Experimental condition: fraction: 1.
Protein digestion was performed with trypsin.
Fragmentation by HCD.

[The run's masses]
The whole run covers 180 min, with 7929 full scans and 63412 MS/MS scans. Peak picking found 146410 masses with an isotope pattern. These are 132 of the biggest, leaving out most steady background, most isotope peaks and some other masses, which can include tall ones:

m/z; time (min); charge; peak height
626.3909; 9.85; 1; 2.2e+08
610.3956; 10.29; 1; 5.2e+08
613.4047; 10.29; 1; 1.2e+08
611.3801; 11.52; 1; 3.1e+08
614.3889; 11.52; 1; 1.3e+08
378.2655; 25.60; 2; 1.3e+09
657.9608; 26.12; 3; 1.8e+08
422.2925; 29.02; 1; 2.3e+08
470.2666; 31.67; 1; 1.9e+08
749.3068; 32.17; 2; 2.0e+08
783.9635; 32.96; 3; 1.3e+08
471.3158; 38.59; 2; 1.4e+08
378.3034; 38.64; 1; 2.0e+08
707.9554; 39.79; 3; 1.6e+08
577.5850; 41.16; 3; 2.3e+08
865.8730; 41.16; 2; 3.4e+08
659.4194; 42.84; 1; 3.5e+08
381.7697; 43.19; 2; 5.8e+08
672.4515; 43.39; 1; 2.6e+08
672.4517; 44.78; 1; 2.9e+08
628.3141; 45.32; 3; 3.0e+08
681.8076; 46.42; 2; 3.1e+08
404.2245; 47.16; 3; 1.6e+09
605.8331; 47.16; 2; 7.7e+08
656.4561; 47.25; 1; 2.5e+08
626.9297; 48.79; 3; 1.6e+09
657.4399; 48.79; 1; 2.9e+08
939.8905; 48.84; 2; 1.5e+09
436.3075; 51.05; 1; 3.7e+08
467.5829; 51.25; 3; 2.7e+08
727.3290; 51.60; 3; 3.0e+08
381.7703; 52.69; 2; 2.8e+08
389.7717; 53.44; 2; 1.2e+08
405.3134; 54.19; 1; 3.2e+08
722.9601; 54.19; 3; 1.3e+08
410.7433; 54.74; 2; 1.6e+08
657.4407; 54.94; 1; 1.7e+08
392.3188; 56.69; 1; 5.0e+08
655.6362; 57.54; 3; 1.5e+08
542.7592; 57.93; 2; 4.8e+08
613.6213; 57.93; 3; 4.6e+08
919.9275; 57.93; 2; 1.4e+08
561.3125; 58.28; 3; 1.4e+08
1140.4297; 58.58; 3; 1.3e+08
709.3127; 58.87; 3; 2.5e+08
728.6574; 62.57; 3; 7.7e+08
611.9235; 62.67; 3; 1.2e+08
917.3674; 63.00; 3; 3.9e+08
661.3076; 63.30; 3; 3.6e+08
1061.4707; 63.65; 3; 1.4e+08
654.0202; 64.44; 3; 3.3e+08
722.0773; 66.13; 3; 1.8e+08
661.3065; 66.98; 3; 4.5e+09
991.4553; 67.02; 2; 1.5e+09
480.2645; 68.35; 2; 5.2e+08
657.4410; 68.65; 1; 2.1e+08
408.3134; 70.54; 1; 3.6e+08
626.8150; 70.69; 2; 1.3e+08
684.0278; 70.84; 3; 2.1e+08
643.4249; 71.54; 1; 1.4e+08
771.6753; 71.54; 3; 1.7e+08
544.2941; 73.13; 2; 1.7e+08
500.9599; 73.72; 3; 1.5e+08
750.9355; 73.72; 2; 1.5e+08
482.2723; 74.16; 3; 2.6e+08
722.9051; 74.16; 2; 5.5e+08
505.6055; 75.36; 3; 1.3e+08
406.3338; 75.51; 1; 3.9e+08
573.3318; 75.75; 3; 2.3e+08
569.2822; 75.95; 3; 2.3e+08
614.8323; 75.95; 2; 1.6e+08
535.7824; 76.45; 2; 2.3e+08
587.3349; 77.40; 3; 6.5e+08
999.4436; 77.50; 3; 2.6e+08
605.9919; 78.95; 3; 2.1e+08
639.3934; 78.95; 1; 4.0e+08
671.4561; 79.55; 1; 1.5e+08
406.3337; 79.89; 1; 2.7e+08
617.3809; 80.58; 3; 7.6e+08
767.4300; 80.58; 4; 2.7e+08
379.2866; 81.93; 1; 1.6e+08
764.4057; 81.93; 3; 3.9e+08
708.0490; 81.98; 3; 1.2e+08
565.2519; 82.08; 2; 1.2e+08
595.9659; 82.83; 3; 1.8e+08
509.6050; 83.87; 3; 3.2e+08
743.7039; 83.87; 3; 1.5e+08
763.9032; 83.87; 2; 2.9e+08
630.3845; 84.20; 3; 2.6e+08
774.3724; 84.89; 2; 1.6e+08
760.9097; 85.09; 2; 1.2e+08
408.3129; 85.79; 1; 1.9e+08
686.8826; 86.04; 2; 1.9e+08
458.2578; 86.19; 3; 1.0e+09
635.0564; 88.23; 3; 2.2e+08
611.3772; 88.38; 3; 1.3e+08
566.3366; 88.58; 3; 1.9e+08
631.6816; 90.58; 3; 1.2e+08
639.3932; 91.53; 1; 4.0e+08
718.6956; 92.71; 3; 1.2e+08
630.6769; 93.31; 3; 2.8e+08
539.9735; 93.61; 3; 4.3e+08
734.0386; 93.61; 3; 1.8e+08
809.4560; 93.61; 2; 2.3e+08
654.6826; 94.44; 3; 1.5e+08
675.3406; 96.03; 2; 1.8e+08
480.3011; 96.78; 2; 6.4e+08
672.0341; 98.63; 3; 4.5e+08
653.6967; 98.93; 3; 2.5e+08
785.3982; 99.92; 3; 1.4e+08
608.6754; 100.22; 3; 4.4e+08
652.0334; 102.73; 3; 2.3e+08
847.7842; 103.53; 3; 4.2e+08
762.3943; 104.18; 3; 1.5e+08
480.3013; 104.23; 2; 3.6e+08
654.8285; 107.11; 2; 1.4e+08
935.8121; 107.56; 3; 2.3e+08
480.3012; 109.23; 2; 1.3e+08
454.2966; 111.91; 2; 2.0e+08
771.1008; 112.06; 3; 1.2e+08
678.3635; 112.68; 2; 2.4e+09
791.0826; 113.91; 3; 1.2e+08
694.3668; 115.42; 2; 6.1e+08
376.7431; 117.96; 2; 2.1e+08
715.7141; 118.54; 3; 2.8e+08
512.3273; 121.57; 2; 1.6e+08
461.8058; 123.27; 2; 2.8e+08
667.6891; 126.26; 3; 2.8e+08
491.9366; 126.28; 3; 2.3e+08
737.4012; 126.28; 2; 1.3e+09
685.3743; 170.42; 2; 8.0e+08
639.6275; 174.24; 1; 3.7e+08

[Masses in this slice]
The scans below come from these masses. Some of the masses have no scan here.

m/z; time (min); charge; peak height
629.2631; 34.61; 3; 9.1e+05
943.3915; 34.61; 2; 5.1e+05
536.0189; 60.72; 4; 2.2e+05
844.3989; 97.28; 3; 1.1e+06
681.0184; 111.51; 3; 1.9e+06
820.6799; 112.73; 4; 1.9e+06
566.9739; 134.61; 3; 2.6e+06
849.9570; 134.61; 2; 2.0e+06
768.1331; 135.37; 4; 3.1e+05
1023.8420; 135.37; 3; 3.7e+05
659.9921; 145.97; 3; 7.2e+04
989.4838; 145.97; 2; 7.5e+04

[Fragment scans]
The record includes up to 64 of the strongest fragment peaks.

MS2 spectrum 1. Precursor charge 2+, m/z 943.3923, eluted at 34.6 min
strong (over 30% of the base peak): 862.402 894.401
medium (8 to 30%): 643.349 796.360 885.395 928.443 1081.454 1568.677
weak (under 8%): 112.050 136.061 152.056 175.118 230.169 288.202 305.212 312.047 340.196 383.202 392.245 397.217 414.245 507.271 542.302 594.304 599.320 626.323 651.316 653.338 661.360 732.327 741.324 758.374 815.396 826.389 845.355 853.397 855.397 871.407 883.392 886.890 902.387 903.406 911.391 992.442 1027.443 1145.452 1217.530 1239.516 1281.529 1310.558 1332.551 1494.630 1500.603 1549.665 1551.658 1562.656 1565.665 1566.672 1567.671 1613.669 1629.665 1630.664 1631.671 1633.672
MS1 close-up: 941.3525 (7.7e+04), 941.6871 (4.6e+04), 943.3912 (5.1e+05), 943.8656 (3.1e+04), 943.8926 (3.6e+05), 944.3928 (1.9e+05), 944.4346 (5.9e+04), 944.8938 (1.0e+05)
Ion assignments: 175.12 y1 | 288.20 y2 | 741.32 y7 | 392.25 b1 | 507.27 b2 | 594.30 b3 | 796.36 b5 | 883.39 b6 | 1145.45 b8 | 414.25 y4-H3PO4 | 542.30 y6-H3PO4 | 643.35 y7-H3PO4 | 758.37 y8-H3PO4 | 992.44 y10-H3PO4 | 1281.53 y13-H3PO4 | 1081.45 b8-CH4SO | 1239.52 b10-CH4SO | 1310.56 b11-CH4SO | 1500.60 b13-H3PO4 | 855.40 a6 | 894.40 prec-H3PO4^2 | 911.39 prec-CH4SO^2 | 305.21 tag ion
Potential peptides:
1. (tmtpro)-SDSSDSM(ox)DTGAGS(ph)IR (high, 98%)

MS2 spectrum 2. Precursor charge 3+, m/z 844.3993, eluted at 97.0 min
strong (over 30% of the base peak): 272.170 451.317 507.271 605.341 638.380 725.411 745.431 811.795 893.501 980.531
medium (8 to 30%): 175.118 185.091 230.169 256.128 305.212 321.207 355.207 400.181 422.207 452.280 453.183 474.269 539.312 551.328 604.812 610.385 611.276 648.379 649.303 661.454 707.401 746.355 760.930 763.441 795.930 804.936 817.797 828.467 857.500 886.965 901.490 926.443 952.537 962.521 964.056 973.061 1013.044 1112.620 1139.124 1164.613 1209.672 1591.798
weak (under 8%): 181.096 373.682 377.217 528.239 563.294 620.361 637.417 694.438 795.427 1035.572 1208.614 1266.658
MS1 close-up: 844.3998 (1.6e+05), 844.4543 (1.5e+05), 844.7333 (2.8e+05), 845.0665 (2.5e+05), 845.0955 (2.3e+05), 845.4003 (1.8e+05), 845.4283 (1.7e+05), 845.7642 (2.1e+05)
Ion assignments: 175.12 y1 | 272.17 y2 | 453.18 y3 | 649.30 y5 | 746.36 y6 | 373.68 y6^2 | 422.21 y7^2 | 452.28 b1 | 539.31 b2 | 638.38 b3 | 725.41 b4 | 893.50 b6 | 980.53 b7 | 1164.61 b9 | 355.21 y3-H3PO4 | 551.33 y5-H3PO4 | 648.38 y6-H3PO4 | 745.43 y7-H3PO4 | 926.44 y8-H3PO4 | 707.40 b4-H2O | 962.52 b7-H2O | 610.39 a3 | 952.54 a7 | 185.09 internal-SP | 256.13 internal-SPA | 400.18 internal-PSSQ | 528.24 internal-PSSQQ | 305.21 tag ion
Potential peptides:
1. (tmtpro)-FSVSPASPSSQQT(ph)PPPVT(ph)PR (fairly high, 95%)

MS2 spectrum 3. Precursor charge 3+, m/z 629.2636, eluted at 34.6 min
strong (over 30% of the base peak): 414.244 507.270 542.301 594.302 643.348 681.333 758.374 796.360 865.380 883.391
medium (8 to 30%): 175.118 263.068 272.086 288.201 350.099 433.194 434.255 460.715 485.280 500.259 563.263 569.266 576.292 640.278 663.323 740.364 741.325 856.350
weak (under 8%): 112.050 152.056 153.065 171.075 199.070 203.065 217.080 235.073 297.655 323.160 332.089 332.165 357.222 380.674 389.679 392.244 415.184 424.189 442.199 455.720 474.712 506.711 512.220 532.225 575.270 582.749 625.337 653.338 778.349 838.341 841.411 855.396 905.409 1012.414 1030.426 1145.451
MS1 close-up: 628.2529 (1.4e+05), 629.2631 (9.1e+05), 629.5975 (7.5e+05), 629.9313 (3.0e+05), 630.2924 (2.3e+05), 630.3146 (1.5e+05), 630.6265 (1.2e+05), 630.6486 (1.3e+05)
Same neutral mass as scan 1, in a different charge state and at about the same time. Recurring here: that scan's b2, b3, b5, b6, b8, y1, y2 and y7.
Ion assignments: 175.12 y1 | 288.20 y2 | 512.22 y4 | 640.28 y6 | 741.33 y7 | 856.35 y8 | 392.24 b1 | 507.27 b2 | 594.30 b3 | 681.33 b4 | 796.36 b5 | 883.39 b6 | 1030.43 b7 | 1145.45 b8 | 357.22 y3-H3PO4 | 414.24 y4-H3PO4 | 485.28 y5-H3PO4 | 542.30 y6-H3PO4 | 643.35 y7-H3PO4 | 758.37 y8-H3PO4 | 838.34 y8-H2O | 905.41 y9-H3PO4 | 576.29 b3-H2O | 663.32 b4-H2O | 778.35 b5-H2O | 865.38 b6-H2O | 1012.41 b7-H2O | 653.34 a4 | 855.40 a6 | 199.07 internal-DT-H2O | 203.07 internal-DS | 217.08 internal-DT | 235.07 internal-SM(ox) | 263.07 internal-M(ox)D | 332.09 internal-DSM(ox)-H2O | 350.10 internal-DSM(ox)
Potential peptides:
1. (tmtpro)-SDSSDSM(ox)DTGAGS(ph)IR (high, 99%)

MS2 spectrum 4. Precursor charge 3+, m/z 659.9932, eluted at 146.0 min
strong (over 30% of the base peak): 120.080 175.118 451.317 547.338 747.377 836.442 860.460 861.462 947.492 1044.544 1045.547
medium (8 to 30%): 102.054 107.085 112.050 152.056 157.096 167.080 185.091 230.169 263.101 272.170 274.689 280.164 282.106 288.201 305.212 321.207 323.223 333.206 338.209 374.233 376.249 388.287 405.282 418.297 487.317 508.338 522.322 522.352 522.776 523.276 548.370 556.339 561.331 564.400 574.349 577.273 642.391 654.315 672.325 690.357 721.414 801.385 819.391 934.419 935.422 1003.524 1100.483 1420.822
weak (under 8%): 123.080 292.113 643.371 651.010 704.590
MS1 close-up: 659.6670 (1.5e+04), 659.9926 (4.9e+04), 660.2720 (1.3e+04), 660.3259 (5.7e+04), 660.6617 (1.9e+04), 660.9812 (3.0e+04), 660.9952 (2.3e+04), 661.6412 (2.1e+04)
Ion assignments: 175.12 y1 | 288.20 y2 | 577.27 y4 | 690.36 y5 | 747.38 y6 | 860.46 y7 | 947.49 y8 | 1044.54 y9 | 522.78 y9^2 | 672.33 b3 | 819.39 b4 | 934.42 b5 | 487.32 b2-H3PO4 | 574.35 b3-H3PO4 | 721.41 b4-H3PO4 | 801.39 b4-H2O | 836.44 b5-H3PO4 | 1100.48 b7-H2O | 654.32 prec-NH3^3 | 157.10 internal-PS-CO | 167.08 internal-PS-H2O | 185.09 internal-PS | 263.10 internal-FD | 102.05 imm(E) | 120.08 imm(F) | 305.21 tag ion | 861.46 y7 iso1 | 935.42 b5 iso1 | 1045.55 y9 iso1
Potential peptides:
1. (tmtpro)-S(ph)LSFDPSLGLC(cam)ELR (high, 98%)

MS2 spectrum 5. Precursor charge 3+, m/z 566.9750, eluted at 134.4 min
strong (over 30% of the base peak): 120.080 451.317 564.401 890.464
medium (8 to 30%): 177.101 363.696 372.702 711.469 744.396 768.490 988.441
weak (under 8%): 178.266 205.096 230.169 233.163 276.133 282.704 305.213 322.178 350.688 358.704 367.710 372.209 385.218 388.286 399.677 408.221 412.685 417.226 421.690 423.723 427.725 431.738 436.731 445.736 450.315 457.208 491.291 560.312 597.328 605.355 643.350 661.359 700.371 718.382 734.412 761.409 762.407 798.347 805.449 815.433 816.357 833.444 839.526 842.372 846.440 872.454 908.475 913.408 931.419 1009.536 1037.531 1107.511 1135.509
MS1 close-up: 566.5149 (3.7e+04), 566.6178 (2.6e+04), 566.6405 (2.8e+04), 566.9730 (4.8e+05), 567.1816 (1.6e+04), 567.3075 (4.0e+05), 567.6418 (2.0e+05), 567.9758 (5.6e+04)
Ion assignments: 451.32 y1 | 564.40 y2 | 282.70 y2^2 | 711.47 y3 | 768.49 y4 | 839.53 y5 | 491.29 b1 | 931.42 b5 | 988.44 b6 | 1135.51 b7 | 560.31 b2-H3PO4 | 661.36 b3-H3PO4 | 762.41 b4-H3PO4 | 842.37 b4-H2O | 833.44 b5-H3PO4 | 913.41 b5-H2O | 890.46 b6-H3PO4 | 1037.53 b7-H3PO4 | 1107.51 a7 | 177.10 internal-GF-CO | 205.10 internal-GF | 276.13 internal-AGF | 120.08 imm(F) | 305.21 tag ion
Potential peptides:
1. (tmtpro)-WS(ph)TTAGFLK(tmtpro) (fairly high, 90%)
2. (tmtpro)-WST(ph)TAGFLK(tmtpro) (very low, 5%)

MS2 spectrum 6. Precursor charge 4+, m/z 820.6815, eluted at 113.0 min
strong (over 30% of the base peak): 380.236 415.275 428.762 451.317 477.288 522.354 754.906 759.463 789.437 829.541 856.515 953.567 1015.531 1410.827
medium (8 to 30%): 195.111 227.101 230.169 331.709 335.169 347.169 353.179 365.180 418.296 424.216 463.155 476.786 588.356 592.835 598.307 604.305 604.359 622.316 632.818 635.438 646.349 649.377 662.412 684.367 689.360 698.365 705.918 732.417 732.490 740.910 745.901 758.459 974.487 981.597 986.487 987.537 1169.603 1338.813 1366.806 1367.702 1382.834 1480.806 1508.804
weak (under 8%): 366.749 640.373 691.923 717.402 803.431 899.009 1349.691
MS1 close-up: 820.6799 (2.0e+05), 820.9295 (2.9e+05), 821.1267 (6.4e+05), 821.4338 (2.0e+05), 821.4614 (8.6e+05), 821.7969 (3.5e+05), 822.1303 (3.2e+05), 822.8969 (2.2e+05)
Ion assignments: 451.32 y1 | 522.35 y2 | 635.44 y3 | 732.49 y4 | 366.75 y4^2 | 829.54 y5 | 415.28 y5^2 | 646.35 y9^2 | 418.30 b1 | 604.36 b3 | 732.42 b4 | 789.44 b5 | 1015.53 b7 | 1169.60 b9 | 1367.70 b11 | 1349.69 b11-H2O | 987.54 a7 | 353.18 internal-PGPT | 424.22 internal-TPPQ | 463.16 internal-PPST(ph) | 622.32 internal-PTPPQT
Potential peptides:
1. (tmtpro)-LGEQGPEPGPTPPQTPTPPST(ph)PPLAK(tmtpro) (low, 40%)
2. (tmtpro)-LGEQGPEPGPTPPQTPTPPS(ph)TPPLAK(tmtpro) (very low, 25%)
3. (tmtpro)-LGEQGPEPGPTPPQTPT(ph)PPSTPPLAK(tmtpro) (very low, 15%)
4. (tmtpro)-LGEQGPEPGPTPPQT(ph)PTPPSTPPLAK(tmtpro) (very low, 15%)

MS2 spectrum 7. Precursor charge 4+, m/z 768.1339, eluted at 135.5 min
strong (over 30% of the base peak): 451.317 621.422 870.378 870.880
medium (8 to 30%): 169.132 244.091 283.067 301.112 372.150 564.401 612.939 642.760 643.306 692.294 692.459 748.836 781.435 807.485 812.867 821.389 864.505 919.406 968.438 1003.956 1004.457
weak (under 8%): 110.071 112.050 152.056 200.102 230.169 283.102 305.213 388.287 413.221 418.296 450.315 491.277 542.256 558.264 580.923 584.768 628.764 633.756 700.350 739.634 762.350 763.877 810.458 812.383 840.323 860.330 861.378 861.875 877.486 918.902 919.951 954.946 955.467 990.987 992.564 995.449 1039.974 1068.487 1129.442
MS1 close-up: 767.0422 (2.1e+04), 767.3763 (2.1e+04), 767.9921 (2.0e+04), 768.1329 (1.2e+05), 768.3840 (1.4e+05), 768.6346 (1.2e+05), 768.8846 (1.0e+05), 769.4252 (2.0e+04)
Ion assignments: 451.32 y1 | 564.40 y2 | 621.42 y3 | 692.46 y4 | 807.49 y5 | 864.51 y6 | 992.56 y8 | 491.28 b2 | 860.33 b5 | 642.76 b8^2 | 692.29 b9^2 | 748.84 b10^2 | 812.87 b11^2 | 870.38 b12^2 | 918.90 b13^2 | 968.44 b14^2 | 1003.96 b15^2 | 762.35 b5-H3PO4 | 1129.44 b7-H2O | 633.76 b8-H2O^2 | 643.31 b9-H3PO4^2 | 821.39 b12-H3PO4^2 | 861.38 b12-H2O^2 | 995.45 b15-NH3^2 | 763.88 prec-NH3^4 | 200.10 internal-AAG | 244.09 internal-QD | 301.11 internal-GAGD | 110.07 imm(H) | 305.21 tag ion | 861.88 b12-H2O^2 iso1 | 870.88 b12^2 iso1 | 919.41 b13^2 iso1 | 1004.46 b15^2 iso1
Potential peptides:
1. (tmtpro)-ADS(ph)SDWTHVLQDPVAAGAGDAGLK(tmtpro) (low, 50%)
2. (tmtpro)-ADSS(ph)DWTHVLQDPVAAGAGDAGLK(tmtpro) (low, 50%)

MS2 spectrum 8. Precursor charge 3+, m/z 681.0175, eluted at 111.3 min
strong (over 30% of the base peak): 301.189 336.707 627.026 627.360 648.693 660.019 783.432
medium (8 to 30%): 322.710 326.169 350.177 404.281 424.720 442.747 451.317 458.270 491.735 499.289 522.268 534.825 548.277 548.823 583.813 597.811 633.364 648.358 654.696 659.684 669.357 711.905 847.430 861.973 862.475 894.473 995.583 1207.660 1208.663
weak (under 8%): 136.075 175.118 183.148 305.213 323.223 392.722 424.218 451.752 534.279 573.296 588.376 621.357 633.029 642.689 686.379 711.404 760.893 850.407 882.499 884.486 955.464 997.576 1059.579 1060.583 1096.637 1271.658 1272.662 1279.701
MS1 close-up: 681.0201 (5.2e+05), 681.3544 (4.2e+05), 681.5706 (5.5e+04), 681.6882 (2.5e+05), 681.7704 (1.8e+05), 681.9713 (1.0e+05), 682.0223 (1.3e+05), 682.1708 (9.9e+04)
Ion assignments: 175.12 y1 | 522.27 y4 | 847.43 y7 | 424.22 y7^2 | 1059.58 y9 | 1271.66 y11 | 350.18 b3^2 | 491.74 b6^2 | 548.28 b7^2 | 597.81 b8^2 | 458.27 y4-CH4SO | 573.30 y5-CH4SO | 686.38 y6-CH4SO | 783.43 y7-CH4SO | 882.50 y8-CH4SO | 995.58 y9-CH4SO | 1207.66 y11-CH4SO | 301.19 b3-H3PO4^2 | 336.71 b4-H3PO4^2 | 850.41 b5-NH3 | 884.49 b6-H3PO4 | 442.75 b6-H3PO4^2 | 997.58 b7-H3PO4 | 499.29 b7-H3PO4^2 | 1096.64 b8-H3PO4 | 548.82 b8-H3PO4^2 | 711.40 b11-H3PO4^2 | 648.36 prec-H3PO4^3 | 659.68 prec-CH4SO^3 | 326.17 internal-PDL | 305.21 tag ion | 711.91 b11-H3PO4^2 iso1 | 1060.58 y9 iso1 | 1208.66 y11-CH4SO iso1 | 1272.66 y11 iso1
Potential peptides:
1. (tmtpro)-RAS(ph)APDLVPLDLSM(ox)R (high, 98%)

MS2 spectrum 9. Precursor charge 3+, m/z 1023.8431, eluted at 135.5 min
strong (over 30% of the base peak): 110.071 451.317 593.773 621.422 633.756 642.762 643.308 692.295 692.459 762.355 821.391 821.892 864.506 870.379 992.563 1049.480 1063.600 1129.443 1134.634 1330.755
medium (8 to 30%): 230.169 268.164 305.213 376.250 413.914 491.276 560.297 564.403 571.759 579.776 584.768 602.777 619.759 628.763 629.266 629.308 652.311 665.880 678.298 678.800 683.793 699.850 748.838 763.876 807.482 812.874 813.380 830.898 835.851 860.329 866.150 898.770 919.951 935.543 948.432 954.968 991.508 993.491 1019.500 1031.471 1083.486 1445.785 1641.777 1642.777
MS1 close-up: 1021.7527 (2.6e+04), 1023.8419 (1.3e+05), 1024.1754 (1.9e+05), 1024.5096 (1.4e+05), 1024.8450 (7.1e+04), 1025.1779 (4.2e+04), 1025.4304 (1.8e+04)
Ion assignments: 451.32 y1 | 564.40 y2 | 621.42 y3 | 692.46 y4 | 807.48 y5 | 864.51 y6 | 935.54 y7 | 992.56 y8 | 1063.60 y9 | 1134.63 y10 | 1330.76 y12 | 665.88 y12^2 | 1445.79 y13 | 376.25 b1 | 491.28 b2 | 860.33 b5 | 642.76 b8^2 | 692.30 b9^2 | 748.84 b10^2 | 870.38 b12^2 | 560.30 b3-H3PO4 | 762.36 b5-H3PO4 | 948.43 b6-H3PO4 | 1049.48 b7-H3PO4 | 1129.44 b7-H2O | 593.77 b8-H3PO4^2 | 633.76 b8-H2O^2 | 643.31 b9-H3PO4^2 | 699.85 b10-H3PO4^2 | 763.88 b11-H3PO4^2 | 1641.78 b12-H3PO4 | 821.39 b12-H3PO4^2 | 954.97 b15-H3PO4^2 | 268.16 internal-PVA | 110.07 imm(H) | 305.21 tag ion | 821.89 b12-H3PO4^2 iso1 | 1642.78 b12-H3PO4 iso1
Potential peptides:
1. (tmtpro)-ADS(ph)SDWTHVLQDPVAAGAGDAGLK(tmtpro) (medium, 80%)
2. (tmtpro)-ADSS(ph)DWTHVLQDPVAAGAGDAGLK(tmtpro) (very low, 15%)

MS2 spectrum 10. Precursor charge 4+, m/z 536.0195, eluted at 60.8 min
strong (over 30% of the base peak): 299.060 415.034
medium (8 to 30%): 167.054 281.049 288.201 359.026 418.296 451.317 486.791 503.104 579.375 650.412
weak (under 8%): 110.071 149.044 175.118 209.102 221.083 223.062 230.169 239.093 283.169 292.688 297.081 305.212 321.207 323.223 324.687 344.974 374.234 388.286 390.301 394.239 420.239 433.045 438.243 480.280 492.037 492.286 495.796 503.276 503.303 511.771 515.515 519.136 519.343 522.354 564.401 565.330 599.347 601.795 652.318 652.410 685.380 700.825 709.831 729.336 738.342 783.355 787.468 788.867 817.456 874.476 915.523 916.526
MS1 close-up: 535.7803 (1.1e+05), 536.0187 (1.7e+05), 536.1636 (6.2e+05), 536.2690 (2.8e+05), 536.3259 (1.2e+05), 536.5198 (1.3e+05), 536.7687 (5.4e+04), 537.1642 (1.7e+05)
Ion assignments: 451.32 y1 | 522.35 y2 | 579.38 y3 | 650.41 y4 | 787.47 y5 | 394.24 y5^2 | 480.28 y7^2 | 601.80 y8^2 | 652.32 y9^2 | 709.83 y10^2 | 738.34 y11^2 | 788.87 y12^2 | 418.30 b1 | 565.33 b2 | 700.83 y10-H2O^2 | 729.34 y11-H2O^2 | 390.30 a1 | 110.07 imm(H) | 305.21 tag ion
Potential peptides:
1. (tmtpro)-LM(ox)TGDTY(ph)TAHAGAK(tmtpro) (high, 98%)

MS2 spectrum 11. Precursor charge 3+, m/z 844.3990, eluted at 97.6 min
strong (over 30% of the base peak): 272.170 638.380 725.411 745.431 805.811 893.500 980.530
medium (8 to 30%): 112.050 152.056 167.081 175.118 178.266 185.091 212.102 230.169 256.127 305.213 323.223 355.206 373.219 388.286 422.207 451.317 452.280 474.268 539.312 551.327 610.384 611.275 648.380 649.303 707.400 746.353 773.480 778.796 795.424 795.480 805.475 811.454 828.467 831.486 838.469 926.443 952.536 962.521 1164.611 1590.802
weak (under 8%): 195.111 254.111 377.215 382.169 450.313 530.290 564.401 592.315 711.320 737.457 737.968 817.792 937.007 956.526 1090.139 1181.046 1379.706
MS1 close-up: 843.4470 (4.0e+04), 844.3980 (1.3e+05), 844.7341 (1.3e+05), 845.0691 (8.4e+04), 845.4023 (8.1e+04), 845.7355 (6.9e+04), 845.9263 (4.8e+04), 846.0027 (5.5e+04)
Same precursor as scan 2. Shared peaks include that scan's b6, b7, b9, y1, y2, y5, y6 and y7^2.
Ion assignments: 175.12 y1 | 272.17 y2 | 649.30 y5 | 746.35 y6 | 422.21 y7^2 | 452.28 b1 | 539.31 b2 | 638.38 b3 | 725.41 b4 | 893.50 b6 | 980.53 b7 | 1164.61 b9 | 1379.71 b11 | 355.21 y3-H3PO4 | 551.33 y5-H3PO4 | 648.38 y6-H3PO4 | 745.43 y7-H3PO4 | 373.22 y7-H3PO4^2 | 926.44 y8-H3PO4 | 707.40 b4-H2O | 962.52 b7-H2O | 1590.80 b13-H3PO4 | 610.38 a3 | 952.54 a7 | 167.08 internal-SP-H2O | 185.09 internal-SP | 195.11 internal-PP | 256.13 internal-SPA | 305.21 tag ion
Potential peptides:
1. (tmtpro)-FSVSPASPSSQQT(ph)PPPVT(ph)PR (high, 98%)

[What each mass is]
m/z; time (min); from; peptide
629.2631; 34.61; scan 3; (tmtpro)-SDSSDSM(ox)DTGAGS(ph)IR
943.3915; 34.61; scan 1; (tmtpro)-SDSSDSM(ox)DTGAGS(ph)IR
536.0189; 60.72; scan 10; (tmtpro)-LM(ox)TGDTY(ph)TAHAGAK(tmtpro)
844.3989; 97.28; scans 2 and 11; (tmtpro)-FSVSPASPSSQQT(ph)PPPVT(ph)PR
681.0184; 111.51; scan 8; (tmtpro)-RAS(ph)APDLVPLDLSM(ox)R
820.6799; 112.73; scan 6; (tmtpro)-LGEQGPEPGPTPPQTPTPPST(ph)PPLAK(tmtpro) (site uncertain)
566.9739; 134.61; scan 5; (tmtpro)-WS(ph)TTAGFLK(tmtpro) (site uncertain)
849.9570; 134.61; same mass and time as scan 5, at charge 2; (tmtpro)-WS(ph)TTAGFLK(tmtpro) (site uncertain)
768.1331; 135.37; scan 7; (tmtpro)-ADS(ph)SDWTHVLQDPVAAGAGDAGLK(tmtpro) (site uncertain)
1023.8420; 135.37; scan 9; (tmtpro)-ADS(ph)SDWTHVLQDPVAAGAGDAGLK(tmtpro) (site uncertain)
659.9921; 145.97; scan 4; (tmtpro)-S(ph)LSFDPSLGLC(cam)ELR
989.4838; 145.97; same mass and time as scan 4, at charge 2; (tmtpro)-S(ph)LSFDPSLGLC(cam)ELR